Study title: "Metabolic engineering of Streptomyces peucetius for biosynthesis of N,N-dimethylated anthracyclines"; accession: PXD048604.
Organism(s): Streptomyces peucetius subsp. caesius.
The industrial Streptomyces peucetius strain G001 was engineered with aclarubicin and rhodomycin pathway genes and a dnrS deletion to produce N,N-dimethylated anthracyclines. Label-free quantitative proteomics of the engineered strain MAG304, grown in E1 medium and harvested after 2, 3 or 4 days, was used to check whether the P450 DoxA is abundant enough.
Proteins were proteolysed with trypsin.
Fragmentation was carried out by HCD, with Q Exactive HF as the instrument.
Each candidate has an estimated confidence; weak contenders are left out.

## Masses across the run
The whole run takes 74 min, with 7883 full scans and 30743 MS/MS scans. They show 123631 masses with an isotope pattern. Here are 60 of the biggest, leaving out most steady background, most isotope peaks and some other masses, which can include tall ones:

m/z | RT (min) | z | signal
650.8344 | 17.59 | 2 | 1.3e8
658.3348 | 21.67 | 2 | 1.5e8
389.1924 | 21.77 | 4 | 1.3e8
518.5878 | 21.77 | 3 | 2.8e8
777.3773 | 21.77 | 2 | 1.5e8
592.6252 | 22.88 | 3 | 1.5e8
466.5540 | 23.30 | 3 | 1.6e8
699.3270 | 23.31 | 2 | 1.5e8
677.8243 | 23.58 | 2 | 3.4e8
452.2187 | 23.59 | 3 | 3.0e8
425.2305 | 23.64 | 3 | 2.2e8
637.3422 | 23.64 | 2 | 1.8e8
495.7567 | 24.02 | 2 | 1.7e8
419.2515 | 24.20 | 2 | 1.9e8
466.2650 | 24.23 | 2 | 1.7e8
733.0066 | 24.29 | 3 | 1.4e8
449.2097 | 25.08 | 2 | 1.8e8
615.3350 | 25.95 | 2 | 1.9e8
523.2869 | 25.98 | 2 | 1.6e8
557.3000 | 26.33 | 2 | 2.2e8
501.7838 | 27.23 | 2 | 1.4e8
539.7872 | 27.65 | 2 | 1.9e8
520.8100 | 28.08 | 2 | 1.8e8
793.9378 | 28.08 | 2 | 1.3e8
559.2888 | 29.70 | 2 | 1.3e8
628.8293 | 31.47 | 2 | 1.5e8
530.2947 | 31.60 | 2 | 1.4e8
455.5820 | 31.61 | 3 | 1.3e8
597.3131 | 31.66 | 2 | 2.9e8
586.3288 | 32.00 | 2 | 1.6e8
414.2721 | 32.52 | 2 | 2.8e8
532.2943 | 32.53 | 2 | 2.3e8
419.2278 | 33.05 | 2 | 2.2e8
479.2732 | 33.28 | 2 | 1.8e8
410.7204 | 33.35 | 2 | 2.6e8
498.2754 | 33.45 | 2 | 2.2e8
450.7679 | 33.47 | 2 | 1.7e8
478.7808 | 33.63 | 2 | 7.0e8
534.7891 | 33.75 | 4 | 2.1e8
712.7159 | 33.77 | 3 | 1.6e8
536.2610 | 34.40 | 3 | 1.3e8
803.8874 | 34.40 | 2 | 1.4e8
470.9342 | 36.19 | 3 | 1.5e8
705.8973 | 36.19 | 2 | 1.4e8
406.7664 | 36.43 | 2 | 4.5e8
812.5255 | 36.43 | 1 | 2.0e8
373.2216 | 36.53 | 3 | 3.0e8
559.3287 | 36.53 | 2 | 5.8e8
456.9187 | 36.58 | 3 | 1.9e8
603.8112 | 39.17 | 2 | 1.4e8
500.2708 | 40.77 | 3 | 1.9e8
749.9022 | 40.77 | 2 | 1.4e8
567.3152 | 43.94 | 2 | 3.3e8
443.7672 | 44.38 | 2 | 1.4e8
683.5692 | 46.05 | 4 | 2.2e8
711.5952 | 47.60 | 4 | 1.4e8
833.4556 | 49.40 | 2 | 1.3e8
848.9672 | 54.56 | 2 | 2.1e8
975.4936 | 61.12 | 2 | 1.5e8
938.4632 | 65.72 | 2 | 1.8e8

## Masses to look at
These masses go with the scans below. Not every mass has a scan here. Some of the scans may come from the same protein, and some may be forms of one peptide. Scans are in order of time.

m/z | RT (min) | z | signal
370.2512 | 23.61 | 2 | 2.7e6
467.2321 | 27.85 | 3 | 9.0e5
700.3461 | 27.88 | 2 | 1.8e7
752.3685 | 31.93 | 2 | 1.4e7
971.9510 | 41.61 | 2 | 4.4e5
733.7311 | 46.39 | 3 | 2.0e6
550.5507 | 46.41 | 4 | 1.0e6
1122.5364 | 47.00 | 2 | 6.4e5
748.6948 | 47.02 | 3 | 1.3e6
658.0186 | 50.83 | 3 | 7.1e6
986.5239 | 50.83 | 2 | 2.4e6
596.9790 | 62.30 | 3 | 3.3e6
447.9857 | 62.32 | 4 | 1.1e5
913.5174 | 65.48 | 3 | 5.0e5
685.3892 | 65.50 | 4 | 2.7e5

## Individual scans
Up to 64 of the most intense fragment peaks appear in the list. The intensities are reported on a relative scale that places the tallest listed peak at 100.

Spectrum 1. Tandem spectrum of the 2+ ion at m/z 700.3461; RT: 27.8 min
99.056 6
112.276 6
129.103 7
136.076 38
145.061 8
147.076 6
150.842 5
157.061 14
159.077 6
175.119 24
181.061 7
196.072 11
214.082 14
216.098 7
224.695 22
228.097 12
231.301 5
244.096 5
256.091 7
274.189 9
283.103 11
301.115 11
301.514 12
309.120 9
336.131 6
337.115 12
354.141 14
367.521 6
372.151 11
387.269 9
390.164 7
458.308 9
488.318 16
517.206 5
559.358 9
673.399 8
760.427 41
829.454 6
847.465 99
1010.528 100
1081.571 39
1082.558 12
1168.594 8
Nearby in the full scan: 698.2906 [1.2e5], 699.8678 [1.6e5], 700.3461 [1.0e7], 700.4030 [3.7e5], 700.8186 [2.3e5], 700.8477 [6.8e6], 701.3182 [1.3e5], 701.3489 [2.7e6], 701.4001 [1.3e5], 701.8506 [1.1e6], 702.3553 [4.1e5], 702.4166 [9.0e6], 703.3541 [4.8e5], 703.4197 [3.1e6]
Peaks accounted for:
  175.119 y1
  274.189 y2
  387.269 y3
  458.308 y4
  559.358 y5
  673.399 y6
  760.427 y7
  847.465 y8
  1010.528 y9
  1081.571 y10
  1168.594 y11
  145.061 b2
  390.164 b5
  829.454 y8-H2O
  214.082 b3-H2O
  301.115 b4-H2O
  372.151 b5-H2O
  159.077 SA internal
  216.098 NT internal
  136.076 Imm-Y
Likeliest peptide: GSSSAYSSNTALVR
Assignment confidence: secure, 99%
From: Gamma-glutamyl phosphate reductase (proA, A0ABY6I536)

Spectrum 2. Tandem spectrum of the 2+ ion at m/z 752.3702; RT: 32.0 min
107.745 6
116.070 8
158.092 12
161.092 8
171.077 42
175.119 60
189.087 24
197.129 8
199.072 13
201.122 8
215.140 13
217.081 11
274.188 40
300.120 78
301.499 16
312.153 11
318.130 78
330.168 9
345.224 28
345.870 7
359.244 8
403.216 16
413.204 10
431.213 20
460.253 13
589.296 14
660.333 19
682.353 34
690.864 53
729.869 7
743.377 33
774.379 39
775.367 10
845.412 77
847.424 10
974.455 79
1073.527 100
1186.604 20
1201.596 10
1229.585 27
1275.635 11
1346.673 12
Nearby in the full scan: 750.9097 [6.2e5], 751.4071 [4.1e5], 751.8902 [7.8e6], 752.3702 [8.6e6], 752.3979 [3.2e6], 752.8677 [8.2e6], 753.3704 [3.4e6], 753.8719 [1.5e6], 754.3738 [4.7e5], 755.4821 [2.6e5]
Peaks accounted for:
  175.119 y1
  345.224 y3
  460.253 y4
  589.296 y5
  660.333 y6
  774.379 y7
  845.412 y8
  974.455 y9
  1073.527 y10
  1186.604 y11
  189.087 b2
  318.130 b3
  431.213 b4
  158.092 y1-NH3
  171.077 b2-H2O
  300.120 b3-H2O
  413.204 b4-H2O
  161.092 a2
  403.216 a4
  199.072 SE-H2O internal
  217.081 SE internal
  312.153 SEI-H2O internal
  330.168 SEI internal
Likeliest peptide: TSEIVEANAEDVAR
Assignment confidence: secure, 99%
From: Gamma-glutamyl phosphate reductase (proA, A0ABY6I536)

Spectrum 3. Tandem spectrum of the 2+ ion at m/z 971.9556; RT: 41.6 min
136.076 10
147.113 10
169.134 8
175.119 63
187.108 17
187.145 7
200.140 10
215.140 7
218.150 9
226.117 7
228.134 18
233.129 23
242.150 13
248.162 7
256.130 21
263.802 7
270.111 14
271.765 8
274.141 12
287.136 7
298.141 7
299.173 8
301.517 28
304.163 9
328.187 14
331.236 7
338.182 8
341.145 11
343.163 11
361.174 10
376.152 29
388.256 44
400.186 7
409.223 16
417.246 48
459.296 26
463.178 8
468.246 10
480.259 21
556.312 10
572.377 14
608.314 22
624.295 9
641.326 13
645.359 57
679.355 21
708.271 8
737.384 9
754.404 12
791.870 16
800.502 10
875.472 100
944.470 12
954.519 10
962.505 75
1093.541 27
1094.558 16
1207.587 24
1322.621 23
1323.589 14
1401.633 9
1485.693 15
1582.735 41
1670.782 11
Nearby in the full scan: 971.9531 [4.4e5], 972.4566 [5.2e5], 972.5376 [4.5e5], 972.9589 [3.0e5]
Peaks accounted for:
  175.119 y1
  338.182 y2
  409.223 y3
  480.259 y4
  608.314 y5
  679.355 y6
  875.472 y8
  962.505 y9
  1093.541 y10
  1207.587 y11
  1322.621 y12
  1485.693 y13
  1582.735 y14
  791.870 y14++
  274.141 b3
  361.174 b4
  256.130 b3-H2O
  343.163 b4-H2O
  187.108 SV internal
  299.173 VAQ internal
  376.152 PYD internal
  708.271 PYDNMS internal
  136.076 Imm-Y
Likeliest peptide: SSVSPYDNMSPVAQAAYR
Assignment confidence: secure, 99%
From: Gamma-glutamyl phosphate reductase (proA, A0ABY6I536)

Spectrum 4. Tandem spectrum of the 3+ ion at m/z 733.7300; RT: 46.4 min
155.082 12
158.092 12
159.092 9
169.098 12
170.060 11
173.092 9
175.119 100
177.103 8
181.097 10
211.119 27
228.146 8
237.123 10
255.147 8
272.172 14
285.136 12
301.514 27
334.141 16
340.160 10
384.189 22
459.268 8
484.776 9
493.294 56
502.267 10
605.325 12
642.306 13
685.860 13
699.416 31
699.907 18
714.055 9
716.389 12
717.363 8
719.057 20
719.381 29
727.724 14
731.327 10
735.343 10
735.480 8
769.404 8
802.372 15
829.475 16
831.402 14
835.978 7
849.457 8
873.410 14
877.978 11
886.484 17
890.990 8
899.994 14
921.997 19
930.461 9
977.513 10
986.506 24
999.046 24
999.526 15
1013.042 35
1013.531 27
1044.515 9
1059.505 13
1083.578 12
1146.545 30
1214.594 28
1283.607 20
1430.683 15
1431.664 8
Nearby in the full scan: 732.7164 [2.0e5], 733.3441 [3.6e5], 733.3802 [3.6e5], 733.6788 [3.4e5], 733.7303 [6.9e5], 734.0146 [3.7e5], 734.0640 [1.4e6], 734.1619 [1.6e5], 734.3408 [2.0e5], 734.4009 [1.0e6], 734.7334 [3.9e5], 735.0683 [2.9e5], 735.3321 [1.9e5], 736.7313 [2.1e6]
Peaks accounted for:
  175.119 y1
  502.267 y4
  716.389 y6
  829.475 y7
  493.294 y8++
  699.416 y12++
  886.484 y16++
  921.997 y17++
  228.146 b2
  802.372 b8
  873.410 b9
  986.506 b10
  1214.594 b12
  685.860 b13++
  849.457 b16++
  899.994 b17++
  1013.042 b19++
  158.092 y1-NH3
  384.189 y3-NH3
  484.776 y8-NH3++
  1083.578 y9-NH3
  877.978 y16-NH3++
  977.513 y18-H2O++
  211.119 b2-NH3
  340.160 b3-NH3
  285.136 b6-NH3++
  890.990 b17-H2O++
  727.724 precursor-H2O+++
Likeliest peptide: AREAGTSEAIIDRLTLTPER
Assignment confidence: secure, 99%
From: Gamma-glutamyl phosphate reductase (proA, A0ABY6I536)
Another precursor seems to contribute: ATYGFEVFHSEVNEEQGVR, 3+, precursor 733.34. Ions: b2 173.092, y4 459.268, y7 831.402, y8 930.461, y9 1059.505, y10 1146.545, y11 1283.607

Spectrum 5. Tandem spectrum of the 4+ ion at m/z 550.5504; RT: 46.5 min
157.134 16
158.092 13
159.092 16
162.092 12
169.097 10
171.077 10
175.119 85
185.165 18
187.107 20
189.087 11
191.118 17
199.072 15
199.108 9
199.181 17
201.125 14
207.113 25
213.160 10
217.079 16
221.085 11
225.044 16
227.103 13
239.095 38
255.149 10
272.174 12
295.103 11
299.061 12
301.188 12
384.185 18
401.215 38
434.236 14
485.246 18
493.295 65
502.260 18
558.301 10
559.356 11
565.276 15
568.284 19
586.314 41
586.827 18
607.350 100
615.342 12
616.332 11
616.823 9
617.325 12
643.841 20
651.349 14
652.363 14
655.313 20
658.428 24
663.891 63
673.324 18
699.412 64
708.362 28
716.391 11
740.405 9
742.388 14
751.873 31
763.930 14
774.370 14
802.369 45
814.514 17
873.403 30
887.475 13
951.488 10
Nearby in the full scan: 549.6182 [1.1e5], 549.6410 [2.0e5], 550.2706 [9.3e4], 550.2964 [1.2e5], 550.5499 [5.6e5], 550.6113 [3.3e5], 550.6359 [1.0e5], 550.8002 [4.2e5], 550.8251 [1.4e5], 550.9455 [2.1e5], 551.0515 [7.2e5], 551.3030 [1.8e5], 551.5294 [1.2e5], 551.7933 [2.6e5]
Same neutral mass as scan 4, at another charge and at about the same time. Recurring here: scan 4's b8, b9, y1, y4, y6, y8++ and y12++.
Peaks accounted for:
  175.119 y1
  401.215 y3
  502.260 y4
  615.342 y5
  716.391 y6
  493.295 y8++
  607.350 y10++
  663.891 y11++
  699.412 y12++
  763.930 y13++
  485.246 b5
  673.324 b7
  802.369 b8
  873.403 b9
  742.388 b14++
  158.092 y1-NH3
  384.185 y3-NH3
  568.284 b6-H2O
  655.313 b7-H2O
  774.370 a8
  171.077 TS-H2O internal
  189.087 TS internal
  199.108 TP internal
  227.103 PE internal
Likeliest peptide: AREAGTSEAIIDRLTLTPER
Assignment confidence: secure, 99%
From: Gamma-glutamyl phosphate reductase (proA, A0ABY6I536)

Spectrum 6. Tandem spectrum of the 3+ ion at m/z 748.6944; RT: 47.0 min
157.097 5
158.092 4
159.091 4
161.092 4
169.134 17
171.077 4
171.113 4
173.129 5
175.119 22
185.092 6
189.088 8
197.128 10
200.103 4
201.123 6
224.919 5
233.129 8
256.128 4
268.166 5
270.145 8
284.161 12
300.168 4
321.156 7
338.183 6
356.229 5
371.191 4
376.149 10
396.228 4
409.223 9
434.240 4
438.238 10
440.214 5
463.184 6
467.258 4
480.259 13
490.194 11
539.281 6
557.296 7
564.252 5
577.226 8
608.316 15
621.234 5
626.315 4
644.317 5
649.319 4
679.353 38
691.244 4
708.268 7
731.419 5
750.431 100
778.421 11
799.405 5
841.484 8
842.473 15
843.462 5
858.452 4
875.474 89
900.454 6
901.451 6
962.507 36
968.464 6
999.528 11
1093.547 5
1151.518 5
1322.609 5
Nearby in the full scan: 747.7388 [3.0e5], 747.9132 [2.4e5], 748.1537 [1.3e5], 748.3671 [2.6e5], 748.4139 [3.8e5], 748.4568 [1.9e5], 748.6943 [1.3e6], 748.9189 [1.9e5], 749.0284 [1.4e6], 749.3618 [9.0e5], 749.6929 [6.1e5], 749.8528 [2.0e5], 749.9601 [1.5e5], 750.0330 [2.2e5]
Compared with scan 3, this peptide measures about 301.16 Da heavier. Shared peaks include scan 3's y3, y4, y5, y6, y8, y9, y10 and y12.
Peaks accounted for:
  175.119 y1
  338.183 y2
  409.223 y3
  480.259 y4
  608.316 y5
  679.353 y6
  778.421 y7
  875.474 y8
  438.238 y8++
  962.507 y9
  1093.547 y10
  1322.609 y12
  189.088 b2
  1151.518 b11
  158.092 y1-NH3
  321.156 y2-NH3
  858.452 y8-NH3
  171.077 b2-H2O
  284.161 b3-H2O
  371.191 b4-H2O
  557.296 b6-H2O
  161.092 a2
  157.097 SP-CO internal
  169.134 PV-CO internal
  171.113 VA internal
  173.129 SL-CO internal
  185.092 SP internal
  197.128 PV internal
  200.103 AQ internal
  201.123 SL internal
  268.166 PVA internal
  376.149 PYD internal
  463.184 SPYD internal
  490.194 PYDN internal
  621.234 PYDNM internal
  708.268 PYDNMS internal
Likeliest peptide: TSLSSVSPYDNMSPVAQAAYR
Assignment confidence: secure, 99%
From: Gamma-glutamyl phosphate reductase (proA, A0ABY6I536)

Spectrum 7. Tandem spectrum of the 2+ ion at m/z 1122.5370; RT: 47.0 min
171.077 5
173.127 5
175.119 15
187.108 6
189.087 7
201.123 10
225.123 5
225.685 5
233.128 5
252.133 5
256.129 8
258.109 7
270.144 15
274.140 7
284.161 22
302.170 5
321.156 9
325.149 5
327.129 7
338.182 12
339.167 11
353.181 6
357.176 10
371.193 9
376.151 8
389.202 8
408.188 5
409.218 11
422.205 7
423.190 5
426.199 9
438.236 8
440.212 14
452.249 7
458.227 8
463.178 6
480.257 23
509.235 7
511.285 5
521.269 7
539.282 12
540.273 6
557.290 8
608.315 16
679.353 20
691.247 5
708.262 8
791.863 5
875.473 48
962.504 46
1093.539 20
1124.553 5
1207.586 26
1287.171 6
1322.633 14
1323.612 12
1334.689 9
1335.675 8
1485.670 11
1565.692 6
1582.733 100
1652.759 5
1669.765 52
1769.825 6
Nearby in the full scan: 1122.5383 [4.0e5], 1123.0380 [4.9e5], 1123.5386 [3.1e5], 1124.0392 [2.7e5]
Same neutral mass as scan 6, at another charge and at about the same time. Shared peaks include that scan's y2, y3, y4, y5, y6, y8, y9 and y10.
Peaks accounted for:
  175.119 y1
  338.182 y2
  409.218 y3
  480.257 y4
  608.315 y5
  679.353 y6
  875.473 y8
  962.504 y9
  1093.539 y10
  1207.586 y11
  1485.670 y13
  1582.733 y14
  791.863 y14++
  1669.765 y15
  189.087 b2
  302.170 b3
  389.202 b4
  321.156 y2-NH3
  171.077 b2-H2O
  284.161 b3-H2O
  371.193 b4-H2O
  458.227 b5-H2O
  557.290 b6-H2O
  173.127 SL-CO internal
  187.108 SV internal
  201.123 SL internal
  256.129 SSV-H2O internal
  274.140 SSV internal
  376.151 PYD internal
  708.262 PYDNMS internal
Likeliest peptide: TSLSSVSPYDNMSPVAQAAYR
Assignment confidence: secure, 99%
From: Gamma-glutamyl phosphate reductase (proA, A0ABY6I536)

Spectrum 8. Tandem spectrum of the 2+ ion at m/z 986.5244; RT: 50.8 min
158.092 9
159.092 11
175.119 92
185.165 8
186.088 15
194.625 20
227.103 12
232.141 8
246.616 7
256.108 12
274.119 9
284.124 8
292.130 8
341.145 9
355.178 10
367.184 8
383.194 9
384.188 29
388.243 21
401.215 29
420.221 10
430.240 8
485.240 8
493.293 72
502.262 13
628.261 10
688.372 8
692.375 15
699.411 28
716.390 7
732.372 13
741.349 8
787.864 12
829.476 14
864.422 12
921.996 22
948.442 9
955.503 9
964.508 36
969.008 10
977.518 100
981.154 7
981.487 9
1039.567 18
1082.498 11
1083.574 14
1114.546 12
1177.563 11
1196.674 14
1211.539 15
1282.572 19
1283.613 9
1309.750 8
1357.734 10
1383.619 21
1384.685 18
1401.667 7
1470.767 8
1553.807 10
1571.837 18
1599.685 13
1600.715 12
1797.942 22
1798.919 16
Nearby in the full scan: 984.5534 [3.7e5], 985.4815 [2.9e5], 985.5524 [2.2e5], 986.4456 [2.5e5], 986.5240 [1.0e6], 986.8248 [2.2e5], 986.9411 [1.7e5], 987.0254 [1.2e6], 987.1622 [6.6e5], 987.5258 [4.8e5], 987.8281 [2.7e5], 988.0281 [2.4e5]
Compared with scan 4, this peptide measures about 227.13 Da lighter. The peaks in common include scan 4's y1, y4, y6, y7, y12++ and y17++.
Peaks accounted for:
  175.119 y1
  401.215 y3
  502.262 y4
  716.390 y6
  829.476 y7
  699.411 y12++
  921.996 y17++
  1470.767 b14
  1571.837 b15
  1797.942 b17
  158.092 y1-NH3
  384.188 y3-NH3
  485.240 y4-NH3
  1083.574 y9-NH3
  1196.674 y10-NH3
  1309.750 y11-NH3
  341.145 b4-H2O
  628.261 b7-H2O
  741.349 b8-H2O
  1553.807 b15-H2O
  977.518 precursor-H2O++
  227.103 PE internal
Likeliest peptide: EAGTSEAIIDRLTLTPER
Assignment confidence: probable, 90%
From: Gamma-glutamyl phosphate reductase (proA, A0ABY6I536)

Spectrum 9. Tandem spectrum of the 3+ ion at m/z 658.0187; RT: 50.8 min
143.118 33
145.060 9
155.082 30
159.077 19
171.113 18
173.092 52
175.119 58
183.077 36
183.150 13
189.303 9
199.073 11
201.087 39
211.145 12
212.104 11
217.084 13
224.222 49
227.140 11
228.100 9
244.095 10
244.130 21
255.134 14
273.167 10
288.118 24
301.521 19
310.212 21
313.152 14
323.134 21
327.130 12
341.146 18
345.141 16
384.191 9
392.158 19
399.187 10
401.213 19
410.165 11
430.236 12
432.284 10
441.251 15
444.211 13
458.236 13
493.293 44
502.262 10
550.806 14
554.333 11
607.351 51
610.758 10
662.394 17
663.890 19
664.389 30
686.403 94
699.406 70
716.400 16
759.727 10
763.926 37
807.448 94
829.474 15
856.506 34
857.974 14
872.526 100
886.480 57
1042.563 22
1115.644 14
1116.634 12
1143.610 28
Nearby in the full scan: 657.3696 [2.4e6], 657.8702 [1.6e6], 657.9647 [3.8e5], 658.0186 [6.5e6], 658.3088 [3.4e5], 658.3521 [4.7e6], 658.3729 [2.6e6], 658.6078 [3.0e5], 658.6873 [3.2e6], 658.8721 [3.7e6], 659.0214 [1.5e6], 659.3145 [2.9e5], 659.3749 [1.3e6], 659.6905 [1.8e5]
Same neutral mass as scan 8, in a different charge state and at about the same time. The peaks in common include that scan's y1, y3, y4, y6, y7 and y12++.
Peaks accounted for:
  175.119 y1
  401.213 y3
  502.262 y4
  716.400 y6
  829.474 y7
  493.293 y8++
  550.806 y9++
  607.351 y10++
  663.890 y11++
  699.406 y12++
  763.926 y13++
  807.448 y14++
  857.974 y15++
  886.480 y16++
  201.087 b2
  384.191 y3-NH3
  183.077 b2-H2O
  341.146 b4-H2O
  173.092 a2
  159.077 GT internal
  199.073 SE-H2O internal
  217.084 SE internal
  288.118 SEA internal
  664.389 y11++ isotope
Likeliest peptide: EAGTSEAIIDRLTLTPER
Assignment confidence: secure, 99%
From: Gamma-glutamyl phosphate reductase (proA, A0ABY6I536)

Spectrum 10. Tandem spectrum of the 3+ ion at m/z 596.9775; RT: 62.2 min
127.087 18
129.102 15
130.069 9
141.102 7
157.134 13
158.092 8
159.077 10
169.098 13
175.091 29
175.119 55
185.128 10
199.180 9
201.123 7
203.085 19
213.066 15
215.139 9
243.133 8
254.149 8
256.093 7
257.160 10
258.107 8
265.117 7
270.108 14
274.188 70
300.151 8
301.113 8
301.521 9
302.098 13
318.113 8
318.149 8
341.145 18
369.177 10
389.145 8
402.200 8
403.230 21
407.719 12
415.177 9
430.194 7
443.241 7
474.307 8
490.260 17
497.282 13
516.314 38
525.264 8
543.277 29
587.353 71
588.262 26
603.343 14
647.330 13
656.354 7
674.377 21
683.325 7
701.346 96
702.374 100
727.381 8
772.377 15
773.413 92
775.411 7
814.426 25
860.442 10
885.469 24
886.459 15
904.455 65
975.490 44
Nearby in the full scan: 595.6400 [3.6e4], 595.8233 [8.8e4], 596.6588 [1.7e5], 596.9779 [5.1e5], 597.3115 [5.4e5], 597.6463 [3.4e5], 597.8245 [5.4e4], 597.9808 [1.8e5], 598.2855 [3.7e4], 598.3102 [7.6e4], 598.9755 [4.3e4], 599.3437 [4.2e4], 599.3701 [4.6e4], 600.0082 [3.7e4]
Peaks accounted for:
  175.119 y1
  274.188 y2
  403.230 y3
  516.314 y4
  587.353 y5
  702.374 y6
  773.413 y7
  904.455 y8
  975.490 y9
  159.077 b2
  402.200 b4
  588.262 b6
  701.346 b7
  814.426 b8
  407.719 b8++
  885.469 b9
  443.241 b9++
  158.092 y1-NH3
  257.160 y2-NH3
  157.134 AL-CO internal
  175.091 AM-CO internal
  185.128 AL internal
  203.085 AM internal
  215.139 LE-CO internal
  243.133 LE internal
  258.107 ADA internal
  302.098 DDA internal
  318.113 MAD internal
  430.194 AKDD internal
Likeliest peptide: SAKDDALLAMADALEVR
Assignment confidence: secure, 99%
From: Gamma-glutamyl phosphate reductase (proA, A0ABY6I536)

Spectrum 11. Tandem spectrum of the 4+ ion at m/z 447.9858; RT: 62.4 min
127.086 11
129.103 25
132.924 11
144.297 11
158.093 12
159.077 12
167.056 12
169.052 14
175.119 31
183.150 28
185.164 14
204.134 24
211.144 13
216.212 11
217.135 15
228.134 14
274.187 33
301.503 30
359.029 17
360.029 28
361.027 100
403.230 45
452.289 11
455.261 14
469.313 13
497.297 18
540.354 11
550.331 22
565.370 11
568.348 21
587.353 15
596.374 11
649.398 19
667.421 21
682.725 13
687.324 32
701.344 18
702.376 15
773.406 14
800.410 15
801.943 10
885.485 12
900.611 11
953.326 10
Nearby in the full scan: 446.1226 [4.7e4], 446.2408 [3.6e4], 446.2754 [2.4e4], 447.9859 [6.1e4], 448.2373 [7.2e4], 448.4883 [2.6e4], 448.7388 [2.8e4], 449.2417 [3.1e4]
The same neutral mass as scan 10, in a different charge state and at about the same time. Recurring here: that scan's b2, b7, y1, y2, y3, y5, y6 and y7.
Peaks accounted for:
  175.119 y1
  274.187 y2
  403.230 y3
  587.353 y5
  702.376 y6
  773.406 y7
  159.077 b2
  701.344 b7
  158.093 y1-NH3
Likeliest peptide: SAKDDALLAMADALEVR
Assignment confidence: secure, 99%
From: Gamma-glutamyl phosphate reductase (proA, A0ABY6I536)

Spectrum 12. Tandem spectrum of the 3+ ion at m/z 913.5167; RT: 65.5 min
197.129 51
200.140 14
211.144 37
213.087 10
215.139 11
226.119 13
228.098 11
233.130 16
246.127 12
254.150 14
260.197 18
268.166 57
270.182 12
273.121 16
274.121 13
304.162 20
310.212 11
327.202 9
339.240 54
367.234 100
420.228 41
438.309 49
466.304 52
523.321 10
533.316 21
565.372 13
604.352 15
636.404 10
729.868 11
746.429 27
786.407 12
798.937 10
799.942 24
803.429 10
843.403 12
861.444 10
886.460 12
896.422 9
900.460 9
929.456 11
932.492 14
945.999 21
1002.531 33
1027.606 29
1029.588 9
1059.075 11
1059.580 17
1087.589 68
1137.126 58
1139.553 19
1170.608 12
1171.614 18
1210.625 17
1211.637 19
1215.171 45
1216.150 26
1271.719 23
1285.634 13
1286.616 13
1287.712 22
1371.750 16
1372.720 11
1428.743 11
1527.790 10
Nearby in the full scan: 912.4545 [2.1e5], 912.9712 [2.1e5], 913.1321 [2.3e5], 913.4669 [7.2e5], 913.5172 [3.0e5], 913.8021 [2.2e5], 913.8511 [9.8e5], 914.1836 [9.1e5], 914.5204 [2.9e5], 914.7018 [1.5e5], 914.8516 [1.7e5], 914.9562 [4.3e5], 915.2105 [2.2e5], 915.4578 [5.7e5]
Peaks accounted for:
  260.197 y2
  420.228 y3
  533.316 y4
  604.352 y5
  746.429 y7
  861.444 y8
  1371.750 y13
  799.942 y15++
  945.999 y17++
  1002.531 y18++
  1059.075 y19++
  1087.589 y20++
  1137.126 y21++
  1215.171 y23++
  1271.719 y24++
  197.129 b2
  310.212 b3
  367.234 b4
  466.304 b5
  565.372 b6
  1059.580 b21-NH3++
  1287.712 b25-H2O++
  339.240 a4
  438.309 a5
  211.144 PL internal
  246.127 LC[Carbamidomethyl]-CO internal
  268.166 PLG internal
  270.182 LGV internal
  274.121 LC[Carbamidomethyl] internal
  327.202 AAAL internal
  523.321 PLGVVG internal
Likeliest peptide: VPLGVVGIIYEARPNVTVDAAALC[Carbamidomethyl]LK
Assignment confidence: secure, 99%
From: Gamma-glutamyl phosphate reductase (proA, A0ABY6I536)

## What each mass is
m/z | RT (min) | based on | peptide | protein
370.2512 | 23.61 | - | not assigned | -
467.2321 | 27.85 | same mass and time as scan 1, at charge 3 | GSSSAYSSNTALVR | proA
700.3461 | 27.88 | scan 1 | GSSSAYSSNTALVR | proA
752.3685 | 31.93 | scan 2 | TSEIVEANAEDVAR | proA
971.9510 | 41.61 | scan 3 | SSVSPYDNMSPVAQAAYR | proA
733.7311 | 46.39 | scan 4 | AREAGTSEAIIDRLTLTPER | proA
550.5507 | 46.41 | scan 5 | AREAGTSEAIIDRLTLTPER | proA
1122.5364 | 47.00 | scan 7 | TSLSSVSPYDNMSPVAQAAYR | proA
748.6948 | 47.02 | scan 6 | TSLSSVSPYDNMSPVAQAAYR | proA
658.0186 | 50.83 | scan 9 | EAGTSEAIIDRLTLTPER | proA
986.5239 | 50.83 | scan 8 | EAGTSEAIIDRLTLTPER | proA
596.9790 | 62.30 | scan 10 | SAKDDALLAMADALEVR | proA
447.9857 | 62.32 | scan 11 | SAKDDALLAMADALEVR | proA
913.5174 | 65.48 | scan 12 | VPLGVVGIIYEARPNVTVDAAALC[Carbamidomethyl]LK | proA
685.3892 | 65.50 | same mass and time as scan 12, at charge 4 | VPLGVVGIIYEARPNVTVDAAALC[Carbamidomethyl]LK | proA

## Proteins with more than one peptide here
- Scans 1, 2, 3, 4, 5, 6, 7, 8, 9, 10, 11 and 12: 8 peptides of Gamma-glutamyl phosphate reductase (proA, A0ABY6I536). These scans cover residues 2-22, 36-86, 124-149 and 158-171 of its 430 residues.